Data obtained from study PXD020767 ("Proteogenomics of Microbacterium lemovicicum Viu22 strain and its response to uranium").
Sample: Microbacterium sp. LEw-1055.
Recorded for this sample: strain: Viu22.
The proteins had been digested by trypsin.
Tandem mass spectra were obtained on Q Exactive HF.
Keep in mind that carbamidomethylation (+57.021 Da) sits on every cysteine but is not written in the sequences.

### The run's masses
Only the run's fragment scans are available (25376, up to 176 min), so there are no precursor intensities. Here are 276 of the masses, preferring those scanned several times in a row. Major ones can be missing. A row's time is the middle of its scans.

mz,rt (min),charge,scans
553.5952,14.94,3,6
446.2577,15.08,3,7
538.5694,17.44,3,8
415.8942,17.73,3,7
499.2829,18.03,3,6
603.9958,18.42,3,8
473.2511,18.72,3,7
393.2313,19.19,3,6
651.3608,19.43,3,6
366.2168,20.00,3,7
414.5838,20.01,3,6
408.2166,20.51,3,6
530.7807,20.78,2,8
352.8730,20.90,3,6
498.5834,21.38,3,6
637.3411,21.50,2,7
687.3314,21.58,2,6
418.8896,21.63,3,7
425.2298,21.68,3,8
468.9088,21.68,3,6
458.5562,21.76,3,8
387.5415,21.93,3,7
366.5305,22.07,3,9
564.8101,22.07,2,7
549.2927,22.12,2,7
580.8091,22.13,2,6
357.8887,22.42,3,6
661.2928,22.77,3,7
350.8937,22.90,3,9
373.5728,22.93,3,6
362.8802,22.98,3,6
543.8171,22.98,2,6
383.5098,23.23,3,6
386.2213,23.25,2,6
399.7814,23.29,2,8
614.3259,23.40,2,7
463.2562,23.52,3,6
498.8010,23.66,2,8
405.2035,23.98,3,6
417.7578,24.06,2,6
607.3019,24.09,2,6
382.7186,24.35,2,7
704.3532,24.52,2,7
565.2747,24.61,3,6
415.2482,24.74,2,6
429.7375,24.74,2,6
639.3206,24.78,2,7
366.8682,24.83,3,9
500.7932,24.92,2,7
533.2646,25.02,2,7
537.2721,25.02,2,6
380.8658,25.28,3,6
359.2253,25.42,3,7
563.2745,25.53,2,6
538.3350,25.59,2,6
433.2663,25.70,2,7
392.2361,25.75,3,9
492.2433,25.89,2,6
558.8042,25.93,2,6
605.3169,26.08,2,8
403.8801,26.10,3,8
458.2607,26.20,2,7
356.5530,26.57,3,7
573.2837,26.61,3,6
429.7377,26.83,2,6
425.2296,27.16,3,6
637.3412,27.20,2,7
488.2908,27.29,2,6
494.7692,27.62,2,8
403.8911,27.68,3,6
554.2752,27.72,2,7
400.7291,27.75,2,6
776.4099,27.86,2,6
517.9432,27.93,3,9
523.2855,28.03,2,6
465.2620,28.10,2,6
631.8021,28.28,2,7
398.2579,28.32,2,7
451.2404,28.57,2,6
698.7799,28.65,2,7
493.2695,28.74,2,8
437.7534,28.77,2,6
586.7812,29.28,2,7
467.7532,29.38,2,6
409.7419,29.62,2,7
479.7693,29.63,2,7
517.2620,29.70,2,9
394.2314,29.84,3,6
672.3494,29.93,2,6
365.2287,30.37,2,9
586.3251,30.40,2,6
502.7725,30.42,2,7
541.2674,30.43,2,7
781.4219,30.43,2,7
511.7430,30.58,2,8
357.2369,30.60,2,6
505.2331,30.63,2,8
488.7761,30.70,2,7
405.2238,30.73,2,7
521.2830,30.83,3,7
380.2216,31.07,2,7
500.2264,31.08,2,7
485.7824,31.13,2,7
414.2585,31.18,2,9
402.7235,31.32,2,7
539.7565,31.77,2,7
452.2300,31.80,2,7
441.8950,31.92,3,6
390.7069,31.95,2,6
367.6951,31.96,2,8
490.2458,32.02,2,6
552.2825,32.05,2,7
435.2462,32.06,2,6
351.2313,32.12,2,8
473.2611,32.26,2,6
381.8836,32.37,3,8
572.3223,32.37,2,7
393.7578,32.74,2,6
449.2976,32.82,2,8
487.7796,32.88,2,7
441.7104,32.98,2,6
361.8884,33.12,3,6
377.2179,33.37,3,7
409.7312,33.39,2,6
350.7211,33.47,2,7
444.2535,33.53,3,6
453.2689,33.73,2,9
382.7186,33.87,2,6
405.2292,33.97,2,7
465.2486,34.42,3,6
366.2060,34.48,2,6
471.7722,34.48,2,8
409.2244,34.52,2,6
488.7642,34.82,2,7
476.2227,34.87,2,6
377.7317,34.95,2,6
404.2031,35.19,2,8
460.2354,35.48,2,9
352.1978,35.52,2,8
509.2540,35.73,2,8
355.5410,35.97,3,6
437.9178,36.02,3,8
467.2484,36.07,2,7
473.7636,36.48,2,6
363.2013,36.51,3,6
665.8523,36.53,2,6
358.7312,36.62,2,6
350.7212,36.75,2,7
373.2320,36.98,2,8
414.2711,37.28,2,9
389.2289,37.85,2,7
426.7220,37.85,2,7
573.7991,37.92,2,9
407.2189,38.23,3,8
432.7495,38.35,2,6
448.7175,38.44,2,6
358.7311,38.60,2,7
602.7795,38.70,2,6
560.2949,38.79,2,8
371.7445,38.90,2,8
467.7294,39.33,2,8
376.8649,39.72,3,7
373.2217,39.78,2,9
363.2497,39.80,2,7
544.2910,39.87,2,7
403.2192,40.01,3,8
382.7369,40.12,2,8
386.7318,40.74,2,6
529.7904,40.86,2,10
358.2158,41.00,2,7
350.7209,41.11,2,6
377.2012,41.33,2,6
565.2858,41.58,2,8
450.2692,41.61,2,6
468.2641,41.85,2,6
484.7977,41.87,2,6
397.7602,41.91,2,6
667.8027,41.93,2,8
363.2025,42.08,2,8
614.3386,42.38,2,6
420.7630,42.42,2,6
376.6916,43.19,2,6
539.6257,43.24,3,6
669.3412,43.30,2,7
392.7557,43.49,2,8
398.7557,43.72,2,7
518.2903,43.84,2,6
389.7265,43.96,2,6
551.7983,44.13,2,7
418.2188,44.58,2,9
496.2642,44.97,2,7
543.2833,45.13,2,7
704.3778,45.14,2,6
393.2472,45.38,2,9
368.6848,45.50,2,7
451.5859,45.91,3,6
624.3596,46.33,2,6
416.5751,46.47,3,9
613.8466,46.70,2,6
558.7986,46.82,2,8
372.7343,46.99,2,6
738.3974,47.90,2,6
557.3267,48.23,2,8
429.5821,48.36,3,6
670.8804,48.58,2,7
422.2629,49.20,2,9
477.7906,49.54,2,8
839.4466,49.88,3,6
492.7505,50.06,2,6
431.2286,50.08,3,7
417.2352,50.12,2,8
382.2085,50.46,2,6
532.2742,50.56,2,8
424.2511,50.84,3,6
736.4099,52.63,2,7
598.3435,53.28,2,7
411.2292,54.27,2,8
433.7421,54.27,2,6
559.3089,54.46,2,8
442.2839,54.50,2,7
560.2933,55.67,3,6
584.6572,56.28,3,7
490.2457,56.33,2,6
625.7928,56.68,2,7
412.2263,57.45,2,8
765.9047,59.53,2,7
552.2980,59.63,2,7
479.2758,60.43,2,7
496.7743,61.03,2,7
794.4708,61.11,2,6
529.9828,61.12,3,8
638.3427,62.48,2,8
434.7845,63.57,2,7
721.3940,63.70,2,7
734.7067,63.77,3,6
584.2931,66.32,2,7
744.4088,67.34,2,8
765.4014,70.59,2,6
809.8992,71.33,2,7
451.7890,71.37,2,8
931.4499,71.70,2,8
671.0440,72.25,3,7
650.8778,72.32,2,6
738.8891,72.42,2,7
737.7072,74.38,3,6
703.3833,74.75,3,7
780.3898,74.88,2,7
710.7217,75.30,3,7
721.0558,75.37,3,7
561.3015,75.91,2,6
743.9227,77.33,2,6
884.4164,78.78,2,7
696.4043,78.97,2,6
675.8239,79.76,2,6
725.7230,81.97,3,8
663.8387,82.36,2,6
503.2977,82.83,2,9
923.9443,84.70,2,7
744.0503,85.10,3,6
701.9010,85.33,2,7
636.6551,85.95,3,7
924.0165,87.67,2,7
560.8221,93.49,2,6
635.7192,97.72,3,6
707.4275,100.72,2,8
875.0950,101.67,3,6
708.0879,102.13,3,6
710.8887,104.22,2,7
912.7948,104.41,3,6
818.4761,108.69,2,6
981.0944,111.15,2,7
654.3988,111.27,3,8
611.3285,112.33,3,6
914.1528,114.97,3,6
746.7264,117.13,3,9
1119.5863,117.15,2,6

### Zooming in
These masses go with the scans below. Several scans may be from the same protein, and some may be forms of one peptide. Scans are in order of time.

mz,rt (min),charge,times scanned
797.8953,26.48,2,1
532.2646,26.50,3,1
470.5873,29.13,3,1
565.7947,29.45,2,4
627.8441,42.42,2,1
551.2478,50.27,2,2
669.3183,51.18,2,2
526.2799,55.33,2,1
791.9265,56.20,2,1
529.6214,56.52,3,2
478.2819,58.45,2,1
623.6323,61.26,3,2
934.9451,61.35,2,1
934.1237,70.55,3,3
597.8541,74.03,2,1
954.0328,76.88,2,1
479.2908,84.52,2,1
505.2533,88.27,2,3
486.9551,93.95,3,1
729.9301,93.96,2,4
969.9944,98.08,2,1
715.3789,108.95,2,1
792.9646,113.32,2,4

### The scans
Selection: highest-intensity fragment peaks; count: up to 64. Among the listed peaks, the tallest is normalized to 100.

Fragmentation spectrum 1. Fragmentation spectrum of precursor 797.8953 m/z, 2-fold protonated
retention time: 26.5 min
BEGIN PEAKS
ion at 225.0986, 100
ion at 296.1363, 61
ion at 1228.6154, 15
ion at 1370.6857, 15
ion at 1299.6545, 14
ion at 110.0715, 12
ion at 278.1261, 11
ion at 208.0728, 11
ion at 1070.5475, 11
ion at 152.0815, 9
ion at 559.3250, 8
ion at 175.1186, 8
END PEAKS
Fragment matches:
ion	m/z
y1 +R	175.1186
y5	559.3250
y10	1070.5475
y12 +GT	1228.6154
y13 +A	1299.6545
y14 +A	1370.6857
b2 +SH	225.0986
b3 +A	296.1363
b3-H2O	278.1261
immonium H	110.0715
Best match: SHAAGTGPEVEGEVVR (0.90)

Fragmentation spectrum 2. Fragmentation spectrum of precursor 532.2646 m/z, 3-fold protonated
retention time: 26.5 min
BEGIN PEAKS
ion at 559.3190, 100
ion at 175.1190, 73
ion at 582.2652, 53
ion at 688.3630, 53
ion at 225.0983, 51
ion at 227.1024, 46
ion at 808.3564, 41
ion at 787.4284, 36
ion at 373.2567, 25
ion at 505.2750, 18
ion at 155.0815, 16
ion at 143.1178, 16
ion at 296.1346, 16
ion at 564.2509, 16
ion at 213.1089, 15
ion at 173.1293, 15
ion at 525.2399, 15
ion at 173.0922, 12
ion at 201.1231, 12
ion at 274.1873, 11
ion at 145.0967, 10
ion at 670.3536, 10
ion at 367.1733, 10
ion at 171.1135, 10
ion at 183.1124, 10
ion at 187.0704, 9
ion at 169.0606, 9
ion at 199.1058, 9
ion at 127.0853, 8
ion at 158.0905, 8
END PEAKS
Same neutral mass as scan 1, in a different charge state and at about the same time. Recurring here: that scan's b2, b3, y1 and y5.
Fragment matches:
ion	m/z
y1 +R	175.1190
y2 +V	274.1873
y3 +V	373.2567
y5 +GE	559.3190
y6 +E	688.3630
y7 +V	787.4284
b2 +SH	225.0983
b3 +A	296.1346
b4 +A	367.1733
b6 +GT	525.2399
b7 +G	582.2652
b9 +PE	808.3564
y1-NH3	158.0905
y6-H2O	670.3536
b7-H2O	564.2509
internal GP-CO	127.0853
internal GP	155.0815
internal EG-H2O	169.0606
internal EG	187.0704
internal PE-CO	199.1058
internal PE	227.1024
Best match: SHAAGTGPEVEGEVVR (0.99)

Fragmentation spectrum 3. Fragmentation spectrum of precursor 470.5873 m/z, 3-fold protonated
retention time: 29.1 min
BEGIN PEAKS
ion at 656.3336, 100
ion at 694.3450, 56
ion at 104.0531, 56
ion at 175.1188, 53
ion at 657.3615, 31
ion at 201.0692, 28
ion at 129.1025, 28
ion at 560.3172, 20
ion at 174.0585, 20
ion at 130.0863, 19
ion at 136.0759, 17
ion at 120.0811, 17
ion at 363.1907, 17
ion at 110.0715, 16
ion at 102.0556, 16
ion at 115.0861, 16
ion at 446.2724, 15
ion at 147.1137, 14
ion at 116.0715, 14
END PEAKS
Fragment matches:
ion	m/z
y1 +R	175.1188
y4 +LSA	446.2724
y5 +N	560.3172
y6 +P	657.3615
b6	656.3336
Best match: LSRPSDPPNLSAR (0.90)

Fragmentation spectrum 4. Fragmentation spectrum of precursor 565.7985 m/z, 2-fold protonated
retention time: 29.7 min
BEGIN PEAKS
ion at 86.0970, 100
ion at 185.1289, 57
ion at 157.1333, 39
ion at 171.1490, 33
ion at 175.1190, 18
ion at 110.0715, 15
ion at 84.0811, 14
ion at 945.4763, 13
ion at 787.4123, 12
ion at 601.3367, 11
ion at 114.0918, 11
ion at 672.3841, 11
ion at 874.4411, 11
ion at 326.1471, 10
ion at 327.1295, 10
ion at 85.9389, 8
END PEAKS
Fragment matches:
ion	m/z
y1 +R	175.1190
y6	601.3367
y7 +A	672.3841
y8 +D	787.4123
y9 +S	874.4411
y10 +A	945.4763
b2 +LA	185.1289
a2	157.1333
immonium L/I	86.0970
Best match: LAASDAAGQGLR isolated at M+1 (0.90)

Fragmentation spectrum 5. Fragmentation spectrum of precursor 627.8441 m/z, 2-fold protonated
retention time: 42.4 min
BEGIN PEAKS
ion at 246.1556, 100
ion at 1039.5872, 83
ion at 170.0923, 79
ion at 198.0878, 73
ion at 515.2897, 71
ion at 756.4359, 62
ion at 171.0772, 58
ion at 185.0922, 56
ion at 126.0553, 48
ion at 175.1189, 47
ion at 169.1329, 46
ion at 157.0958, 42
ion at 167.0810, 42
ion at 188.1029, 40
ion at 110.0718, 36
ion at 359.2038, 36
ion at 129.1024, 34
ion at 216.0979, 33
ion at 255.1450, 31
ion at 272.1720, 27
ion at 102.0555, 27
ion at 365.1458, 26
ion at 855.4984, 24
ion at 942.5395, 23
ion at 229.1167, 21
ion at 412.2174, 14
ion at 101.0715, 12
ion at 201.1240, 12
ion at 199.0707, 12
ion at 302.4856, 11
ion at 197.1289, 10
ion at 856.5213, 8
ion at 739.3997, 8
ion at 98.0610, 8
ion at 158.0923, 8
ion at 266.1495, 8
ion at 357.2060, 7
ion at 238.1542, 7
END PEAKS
Fragment matches:
ion	m/z
y1 +R	175.1189
y2 +P	272.1720
y3 +S	359.2038
y5 +GV	515.2897
y7 +QL	756.4359
y8 +V	855.4984
y9 +S	942.5395
y10 +P	1039.5872
b2 +QS	216.0979
y1-NH3	158.0923
y2-NH3	255.1450
b2-H2O	198.0878
b2-NH3	199.0707
a1	101.0715
a2	188.1029
internal GV-CO	129.1024
internal GV	157.0958
internal SP-H2O	167.0810
internal SP	185.0922
internal PSVQ	412.2174
Best match: QSPSVQLGVSPR (0.99)

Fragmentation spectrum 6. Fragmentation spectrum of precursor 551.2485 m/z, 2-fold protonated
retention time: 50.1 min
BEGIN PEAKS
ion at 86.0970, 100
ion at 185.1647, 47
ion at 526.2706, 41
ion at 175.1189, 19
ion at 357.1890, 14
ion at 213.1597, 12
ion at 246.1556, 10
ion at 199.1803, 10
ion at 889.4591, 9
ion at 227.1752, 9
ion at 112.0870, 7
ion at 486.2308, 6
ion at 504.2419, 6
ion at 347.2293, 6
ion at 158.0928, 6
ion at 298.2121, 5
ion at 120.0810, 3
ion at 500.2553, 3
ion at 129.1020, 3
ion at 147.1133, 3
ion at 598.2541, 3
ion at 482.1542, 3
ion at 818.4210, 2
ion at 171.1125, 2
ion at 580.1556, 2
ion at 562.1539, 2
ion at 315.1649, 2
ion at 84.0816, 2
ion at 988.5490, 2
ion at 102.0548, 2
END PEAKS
Fragment matches: -
Best match: no confident match

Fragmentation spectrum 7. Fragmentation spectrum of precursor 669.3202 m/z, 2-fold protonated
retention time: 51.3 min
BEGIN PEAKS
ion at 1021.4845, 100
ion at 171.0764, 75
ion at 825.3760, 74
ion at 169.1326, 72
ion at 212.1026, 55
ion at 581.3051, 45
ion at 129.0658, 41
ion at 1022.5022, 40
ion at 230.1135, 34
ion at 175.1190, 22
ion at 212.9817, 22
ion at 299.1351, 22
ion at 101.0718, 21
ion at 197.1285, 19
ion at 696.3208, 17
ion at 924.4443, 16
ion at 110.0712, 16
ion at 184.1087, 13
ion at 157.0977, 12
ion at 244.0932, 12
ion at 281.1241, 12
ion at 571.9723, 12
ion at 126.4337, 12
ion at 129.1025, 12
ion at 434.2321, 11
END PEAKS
Fragment matches:
ion	m/z
y1 +R	175.1190
y4 +TTG	434.2321
y5 +F	581.3051
y6 +D	696.3208
y7 +E	825.3760
y8 +V	924.4443
y9 +P	1021.4845
b2 +GA	129.0658
b3 +T	230.1135
b3-H2O	212.1026
b4-H2O	299.1351
a2	101.0718
internal PV-CO	169.1326
internal PV	197.1285
Best match: GATSPVEDFTTGR (0.99)

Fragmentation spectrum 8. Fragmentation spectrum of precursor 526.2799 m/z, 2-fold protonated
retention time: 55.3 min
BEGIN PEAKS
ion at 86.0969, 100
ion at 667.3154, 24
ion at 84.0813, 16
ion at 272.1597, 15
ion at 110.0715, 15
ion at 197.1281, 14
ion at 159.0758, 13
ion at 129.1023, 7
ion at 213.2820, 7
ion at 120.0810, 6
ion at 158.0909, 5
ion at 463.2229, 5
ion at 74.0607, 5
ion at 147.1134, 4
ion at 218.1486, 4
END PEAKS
Fragment matches:
ion	m/z
y5	463.2229
y7 +GF	667.3154
b2 +TG	159.0758
b3 +L	272.1597
y1-NH3	158.0909
a1	74.0607
immonium L/I	86.0969
immonium F	120.0810
Best match: TGLIGFGSSGR (0.90)

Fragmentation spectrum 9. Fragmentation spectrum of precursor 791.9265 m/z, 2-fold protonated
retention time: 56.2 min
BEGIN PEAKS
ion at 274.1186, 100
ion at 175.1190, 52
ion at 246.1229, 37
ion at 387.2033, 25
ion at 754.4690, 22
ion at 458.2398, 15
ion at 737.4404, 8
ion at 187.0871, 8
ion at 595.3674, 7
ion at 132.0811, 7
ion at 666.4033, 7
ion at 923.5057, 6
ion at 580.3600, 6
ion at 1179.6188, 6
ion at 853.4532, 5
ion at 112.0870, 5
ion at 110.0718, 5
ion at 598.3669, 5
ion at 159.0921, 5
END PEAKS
Fragment matches:
ion	m/z
y1 +R	175.1190
y7	754.4690
b2 +SW	274.1186
b3 +L	387.2033
b4 +A	458.2398
y5-NH3	595.3674
y6-NH3	666.4033
y7-NH3	737.4404
y9-NH3	923.5057
y12-NH3	1179.6188
a2	246.1229
immonium R-NH3	112.0870
immonium W	159.0921
Best match: SWLAANADAAPALRR (0.90)

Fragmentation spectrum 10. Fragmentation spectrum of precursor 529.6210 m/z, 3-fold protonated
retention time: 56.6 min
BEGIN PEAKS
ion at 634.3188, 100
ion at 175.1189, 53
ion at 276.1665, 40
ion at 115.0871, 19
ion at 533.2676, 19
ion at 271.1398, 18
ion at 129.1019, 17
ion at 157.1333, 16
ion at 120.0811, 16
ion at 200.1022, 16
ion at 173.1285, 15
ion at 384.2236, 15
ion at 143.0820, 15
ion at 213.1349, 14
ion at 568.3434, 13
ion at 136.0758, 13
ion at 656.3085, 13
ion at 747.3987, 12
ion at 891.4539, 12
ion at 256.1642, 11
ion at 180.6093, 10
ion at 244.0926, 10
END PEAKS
Fragment matches:
ion	m/z
y1 +R	175.1189
y2 +T	276.1665
y4 +QE	533.2676
y5 +T	634.3188
y6 +I	747.3987
y8 +GS	891.4539
b2 +QA	200.1022
b3 +A	271.1398
b4 +I	384.2236
b6 +LA	568.3434
internal AA-CO	115.0871
internal AA	143.0820
internal AAI	256.1642
Best match: QAAILAAGGSITQETR (0.99)

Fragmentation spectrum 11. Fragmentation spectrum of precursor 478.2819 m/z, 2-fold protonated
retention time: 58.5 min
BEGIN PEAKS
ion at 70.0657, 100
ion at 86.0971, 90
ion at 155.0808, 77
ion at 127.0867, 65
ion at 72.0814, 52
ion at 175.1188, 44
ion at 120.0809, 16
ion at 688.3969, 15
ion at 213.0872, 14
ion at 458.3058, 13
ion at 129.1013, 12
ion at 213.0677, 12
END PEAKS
Fragment matches:
ion	m/z
y1 +R	175.1188
y4 +VLA	458.3058
y6 +TE	688.3969
b2 +GP	155.0808
a2	127.0867
immonium P	70.0657
immonium V	72.0814
immonium L/I	86.0971
Best match: GPLTEVLAR (0.99)

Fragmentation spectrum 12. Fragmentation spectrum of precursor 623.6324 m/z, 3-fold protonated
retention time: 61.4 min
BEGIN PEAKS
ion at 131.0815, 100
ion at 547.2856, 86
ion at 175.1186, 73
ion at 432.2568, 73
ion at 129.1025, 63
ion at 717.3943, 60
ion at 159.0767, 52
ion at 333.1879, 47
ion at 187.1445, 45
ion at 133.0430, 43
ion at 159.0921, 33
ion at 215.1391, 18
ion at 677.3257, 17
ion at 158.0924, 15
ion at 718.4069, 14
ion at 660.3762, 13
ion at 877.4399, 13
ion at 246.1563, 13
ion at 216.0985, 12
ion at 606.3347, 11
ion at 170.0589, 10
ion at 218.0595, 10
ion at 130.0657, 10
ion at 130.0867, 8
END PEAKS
Fragment matches:
ion	m/z
y1 +R	175.1186
y2 +A	246.1563
y3 +S	333.1879
y4 +V	432.2568
y5 +D	547.2856
y6 +L	660.3762
y7 +G	717.3943
b2 +SA	159.0767
b3 +G	216.0985
b7	677.3257
b9 +LS	877.4399
y1-NH3	158.0924
a2	131.0815
internal CG	218.0595
immonium C(cam)	133.0430
Best match: SAGFKDALSDCGLDVSAR (0.99)

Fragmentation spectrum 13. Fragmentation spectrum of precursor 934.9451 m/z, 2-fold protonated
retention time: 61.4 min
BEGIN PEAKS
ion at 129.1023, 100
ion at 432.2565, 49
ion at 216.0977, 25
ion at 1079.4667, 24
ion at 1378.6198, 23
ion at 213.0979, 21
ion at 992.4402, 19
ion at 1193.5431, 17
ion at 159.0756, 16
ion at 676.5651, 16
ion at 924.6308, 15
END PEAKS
The same neutral mass as scan 12, at another charge and at about the same time. Shared peaks include scan 12's b2, b3 and y4.
Fragment matches:
ion	m/z
y4	432.2565
y9	992.4402
y10 +S	1079.4667
y13 +DAL	1378.6198
b2 +SA	159.0756
b3 +G	216.0977
Best match: SAGFKDALSDCGLDVSAR (0.90)

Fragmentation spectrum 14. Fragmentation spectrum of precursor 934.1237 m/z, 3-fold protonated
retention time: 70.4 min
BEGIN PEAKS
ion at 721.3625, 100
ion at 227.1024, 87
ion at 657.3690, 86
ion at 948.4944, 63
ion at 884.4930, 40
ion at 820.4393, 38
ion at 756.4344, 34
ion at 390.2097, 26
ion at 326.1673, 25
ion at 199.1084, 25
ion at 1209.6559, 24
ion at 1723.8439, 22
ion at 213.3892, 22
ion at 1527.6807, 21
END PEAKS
Fragment matches:
ion	m/z
y3 +SQR	390.2097
y6 +AM[+15.9949]L	721.3625
y7 +V	820.4393
y8 +Q	948.4944
b15	1527.6807
y6-CH4SO	657.3690
y7-CH4SO	756.4344
y8-CH4SO	884.4930
y11-CH4SO	1209.6559
internal PE-CO	199.1084
internal PE	227.1024
Best match: AIIDQYATHPGDTGSPEVQVAM[+15.9949]LSQR (0.60)

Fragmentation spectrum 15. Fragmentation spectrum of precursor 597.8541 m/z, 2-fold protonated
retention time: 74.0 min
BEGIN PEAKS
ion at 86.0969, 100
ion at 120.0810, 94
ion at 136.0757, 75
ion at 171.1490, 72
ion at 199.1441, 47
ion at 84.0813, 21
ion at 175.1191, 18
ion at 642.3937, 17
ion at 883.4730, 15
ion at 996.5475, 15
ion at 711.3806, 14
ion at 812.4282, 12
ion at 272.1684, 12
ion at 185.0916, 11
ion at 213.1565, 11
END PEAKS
Fragment matches:
ion	m/z
y1 +R	175.1191
y2 +P	272.1684
y6	711.3806
y7 +T	812.4282
y8 +A	883.4730
y9 +L	996.5475
b2 +VV	199.1441
a2	171.1490
internal VL	213.1565
immonium L/I	86.0969
Best match: VVLATGPWVPR (0.99)

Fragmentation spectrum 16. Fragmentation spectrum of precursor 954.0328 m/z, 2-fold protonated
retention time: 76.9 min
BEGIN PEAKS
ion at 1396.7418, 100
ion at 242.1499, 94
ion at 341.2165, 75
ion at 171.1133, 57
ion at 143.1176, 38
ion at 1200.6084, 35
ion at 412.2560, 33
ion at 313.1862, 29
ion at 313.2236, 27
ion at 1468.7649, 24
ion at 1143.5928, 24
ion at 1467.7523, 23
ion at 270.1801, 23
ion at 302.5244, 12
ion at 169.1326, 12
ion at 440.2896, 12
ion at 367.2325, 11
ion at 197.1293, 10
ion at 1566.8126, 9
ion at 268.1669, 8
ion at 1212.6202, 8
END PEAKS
Fragment matches:
ion	m/z
y10	1143.5928
y11 +G	1200.6084
y13 +PV	1396.7418
y14 +A	1467.7523
b2 +AV	171.1133
b3 +A	242.1499
b4 +V	341.2165
b5 +V	440.2896
a2	143.1176
a4	313.2236
internal PV-CO	169.1326
internal PV	197.1293
internal VAP	268.1669
internal VAV	270.1801
internal VVAP	367.2325
y14 M+1	1468.7649
Best match: AVAVVAPVGPTETAQELVR (0.90)

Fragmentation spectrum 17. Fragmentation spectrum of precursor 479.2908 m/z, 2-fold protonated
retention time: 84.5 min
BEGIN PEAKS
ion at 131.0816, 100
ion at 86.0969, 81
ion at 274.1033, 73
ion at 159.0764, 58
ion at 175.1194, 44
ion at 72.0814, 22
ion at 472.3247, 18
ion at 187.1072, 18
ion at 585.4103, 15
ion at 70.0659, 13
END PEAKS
Fragment matches:
ion	m/z
y1 +R	175.1194
y4 +ALL	472.3247
y5 +L	585.4103
b2 +SA	159.0764
b3 +D	274.1033
a2	131.0816
immonium V	72.0814
immonium L/I	86.0969
Best match: SADVLALLR (0.99)

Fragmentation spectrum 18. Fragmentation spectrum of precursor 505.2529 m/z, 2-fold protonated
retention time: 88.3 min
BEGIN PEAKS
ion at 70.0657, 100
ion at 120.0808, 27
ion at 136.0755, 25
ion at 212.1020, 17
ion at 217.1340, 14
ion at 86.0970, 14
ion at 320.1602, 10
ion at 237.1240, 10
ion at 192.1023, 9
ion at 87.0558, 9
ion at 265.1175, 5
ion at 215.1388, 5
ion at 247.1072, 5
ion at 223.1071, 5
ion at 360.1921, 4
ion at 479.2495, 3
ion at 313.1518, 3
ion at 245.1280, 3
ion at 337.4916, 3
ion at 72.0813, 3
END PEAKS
Fragment matches:
ion	m/z
y2 +FG	223.1071
y3 +P	320.1602
b2 +YT	265.1175
b4 +LT	479.2495
b2-H2O	247.1072
b3-H2O	360.1921
a2	237.1240
internal PN	212.1020
internal TL	215.1388
internal PF-CO	217.1340
internal PF	245.1280
internal TPN	313.1518
immonium P	70.0657
immonium L/I	86.0970
immonium N	87.0558
immonium F	120.0808
immonium Y	136.0755
Best match: YTLTPNPFG (0.99)

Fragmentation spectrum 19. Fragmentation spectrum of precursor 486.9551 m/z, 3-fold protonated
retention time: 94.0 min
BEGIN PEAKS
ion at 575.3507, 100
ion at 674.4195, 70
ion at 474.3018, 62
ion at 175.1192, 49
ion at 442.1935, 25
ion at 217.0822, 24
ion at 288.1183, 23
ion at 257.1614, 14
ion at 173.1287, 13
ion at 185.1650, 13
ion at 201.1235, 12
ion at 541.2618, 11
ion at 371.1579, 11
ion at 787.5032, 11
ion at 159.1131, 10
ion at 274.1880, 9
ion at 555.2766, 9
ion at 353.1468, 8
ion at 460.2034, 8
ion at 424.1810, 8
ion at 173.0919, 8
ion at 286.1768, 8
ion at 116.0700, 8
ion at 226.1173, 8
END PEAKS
Fragment matches:
ion	m/z
y1 +R	175.1192
y2 +V	274.1880
y4 +SL	474.3018
y5 +T	575.3507
y6 +V	674.4195
y7 +I	787.5032
y2-NH3	257.1614
b6-H2O	541.2618
a2	159.1131
internal AT	173.0919
internal VT-CO	173.1287
internal VT	201.1235
internal SE	217.0822
internal TAL	286.1768
internal SEA	288.1183
Best match: VSEATALIVTSLVR (0.90)

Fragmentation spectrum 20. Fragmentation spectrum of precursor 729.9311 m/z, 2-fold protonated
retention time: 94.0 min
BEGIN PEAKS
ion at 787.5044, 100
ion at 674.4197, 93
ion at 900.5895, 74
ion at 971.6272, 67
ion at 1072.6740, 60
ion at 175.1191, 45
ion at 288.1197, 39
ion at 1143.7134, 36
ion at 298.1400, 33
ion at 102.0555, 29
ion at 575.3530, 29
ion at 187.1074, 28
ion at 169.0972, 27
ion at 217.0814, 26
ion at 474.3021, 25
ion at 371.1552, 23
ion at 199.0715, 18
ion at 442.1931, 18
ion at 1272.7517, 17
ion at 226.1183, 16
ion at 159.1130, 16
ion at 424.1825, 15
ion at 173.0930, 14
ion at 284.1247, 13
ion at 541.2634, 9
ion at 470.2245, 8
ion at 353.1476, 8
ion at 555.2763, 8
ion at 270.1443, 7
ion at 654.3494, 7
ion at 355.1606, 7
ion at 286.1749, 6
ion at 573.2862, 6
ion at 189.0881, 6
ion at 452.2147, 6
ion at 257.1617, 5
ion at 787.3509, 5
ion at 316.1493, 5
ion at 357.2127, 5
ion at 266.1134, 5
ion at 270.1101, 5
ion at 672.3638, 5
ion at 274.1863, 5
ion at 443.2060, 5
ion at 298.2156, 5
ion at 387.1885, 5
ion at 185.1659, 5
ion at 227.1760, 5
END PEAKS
Same neutral mass as scan 19, in a different charge state and at about the same time. The peaks in common include scan 19's y1, y2, y4, y5, y6 and y7.
Fragment matches:
ion	m/z
y1 +R	175.1191
y2 +V	274.1863
y4 +SL	474.3021
y5 +T	575.3530
y6 +V	674.4197
y7 +I	787.5044
y8 +L	900.5895
y9 +A	971.6272
y10 +T	1072.6740
y11 +A	1143.7134
y12 +E	1272.7517
b2 +VS	187.1074
b3 +E	316.1493
b4 +A	387.1885
b7 +TAL	672.3638
y2-NH3	257.1617
b2-H2O	169.0972
b3-H2O	298.1400
b5-H2O	470.2245
b6-H2O	541.2634
b7-H2O	654.3494
a2	159.1130
internal AT	173.0930
internal TS	189.0881
internal SE-H2O	199.0715
internal SE	217.0814
internal LI	227.1760
internal SEA-H2O	270.1101
internal TAL	286.1749
internal SEA	288.1197
internal ALI	298.2156
internal ATAL	357.2127
immonium E	102.0555
Best match: VSEATALIVTSLVR (0.99)

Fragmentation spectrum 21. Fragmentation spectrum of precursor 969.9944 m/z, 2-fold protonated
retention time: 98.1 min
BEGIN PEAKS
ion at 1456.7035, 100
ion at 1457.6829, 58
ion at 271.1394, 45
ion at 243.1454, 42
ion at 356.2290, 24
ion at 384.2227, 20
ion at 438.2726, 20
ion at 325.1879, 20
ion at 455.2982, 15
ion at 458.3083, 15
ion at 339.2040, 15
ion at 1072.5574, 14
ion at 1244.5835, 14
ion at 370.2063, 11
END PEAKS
Fragment matches:
ion	m/z
y4	458.3083
y10	1072.5574
y14	1456.7035
b4	271.1394
b5 +L	384.2227
a4	243.1454
a5	356.2290
Best match: GGGVLVPDGDEDALADALVR (0.90)

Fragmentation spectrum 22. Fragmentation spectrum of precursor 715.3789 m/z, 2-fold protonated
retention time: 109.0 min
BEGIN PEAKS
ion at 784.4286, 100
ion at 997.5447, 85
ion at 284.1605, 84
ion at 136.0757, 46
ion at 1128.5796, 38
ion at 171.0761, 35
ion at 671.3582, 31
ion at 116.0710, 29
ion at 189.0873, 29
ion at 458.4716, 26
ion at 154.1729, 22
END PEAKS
Fragment matches:
ion	m/z
y5	671.3582
y6 +L	784.4286
y8 +NV	997.5447
y9 +M	1128.5796
b2 +ST	189.0873
b2-H2O	171.0761
b3-H2O	284.1605
immonium Y	136.0757
Best match: STLMNVLYGLYR (0.90)

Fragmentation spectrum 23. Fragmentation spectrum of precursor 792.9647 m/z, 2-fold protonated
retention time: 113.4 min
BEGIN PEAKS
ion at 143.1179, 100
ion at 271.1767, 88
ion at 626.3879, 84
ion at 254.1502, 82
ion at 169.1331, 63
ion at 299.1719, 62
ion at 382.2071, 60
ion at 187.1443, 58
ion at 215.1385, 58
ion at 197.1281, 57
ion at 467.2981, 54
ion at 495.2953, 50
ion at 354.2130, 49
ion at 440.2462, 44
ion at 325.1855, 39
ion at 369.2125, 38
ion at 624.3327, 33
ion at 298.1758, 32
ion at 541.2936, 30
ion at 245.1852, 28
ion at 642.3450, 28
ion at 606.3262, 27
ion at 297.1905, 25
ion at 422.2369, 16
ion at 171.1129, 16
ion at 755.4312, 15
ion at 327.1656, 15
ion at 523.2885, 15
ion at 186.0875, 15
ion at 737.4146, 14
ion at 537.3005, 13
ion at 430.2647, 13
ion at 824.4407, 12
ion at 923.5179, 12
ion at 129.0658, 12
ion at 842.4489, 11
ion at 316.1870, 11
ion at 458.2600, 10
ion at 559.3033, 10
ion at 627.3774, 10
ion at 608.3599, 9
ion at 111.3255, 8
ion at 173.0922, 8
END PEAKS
Fragment matches:
ion	m/z
y2 +IL	245.1852
y5 +GAG	430.2647
y7 +PV	626.3879
b2 +TL	215.1385
b3 +T	316.1870
b5 +AA	458.2600
b6 +T	559.3033
b2-H2O	197.1281
b3-H2O	298.1758
b4-H2O	369.2125
b5-H2O	440.2462
b6-H2O	541.2936
b7-H2O	642.3450
b8-H2O	755.4312
a2	187.1443
internal GAG	186.0875
internal PVG	254.1502
internal GAGI	299.1719
internal PVGA	325.1855
internal PVGAG	382.2071
internal PVGAGI	495.2953
Best match: TLTAATTISVPVGAGIL (0.90)

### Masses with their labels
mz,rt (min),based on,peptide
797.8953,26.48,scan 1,SHAAGTGPEVEGEVVR
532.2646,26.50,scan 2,SHAAGTGPEVEGEVVR
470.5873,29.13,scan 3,LSRPSDPPNLSAR
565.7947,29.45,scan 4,LAASDAAGQGLR isolated at M+1
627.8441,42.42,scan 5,QSPSVQLGVSPR
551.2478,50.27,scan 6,unknown
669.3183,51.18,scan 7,GATSPVEDFTTGR
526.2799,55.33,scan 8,TGLIGFGSSGR
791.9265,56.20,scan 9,SWLAANADAAPALRR
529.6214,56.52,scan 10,QAAILAAGGSITQETR
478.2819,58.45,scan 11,GPLTEVLAR
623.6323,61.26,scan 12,SAGFKDALSDCGLDVSAR
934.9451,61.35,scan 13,SAGFKDALSDCGLDVSAR
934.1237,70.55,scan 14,AIIDQYATHPGDTGSPEVQVAM[+15.9949]LSQR (uncertain)
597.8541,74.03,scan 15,VVLATGPWVPR
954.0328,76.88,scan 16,AVAVVAPVGPTETAQELVR
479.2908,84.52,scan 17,SADVLALLR
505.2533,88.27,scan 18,YTLTPNPFG
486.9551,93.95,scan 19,VSEATALIVTSLVR
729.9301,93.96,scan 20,VSEATALIVTSLVR
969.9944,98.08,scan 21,GGGVLVPDGDEDALADALVR
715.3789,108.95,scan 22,STLMNVLYGLYR
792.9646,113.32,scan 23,TLTAATTISVPVGAGIL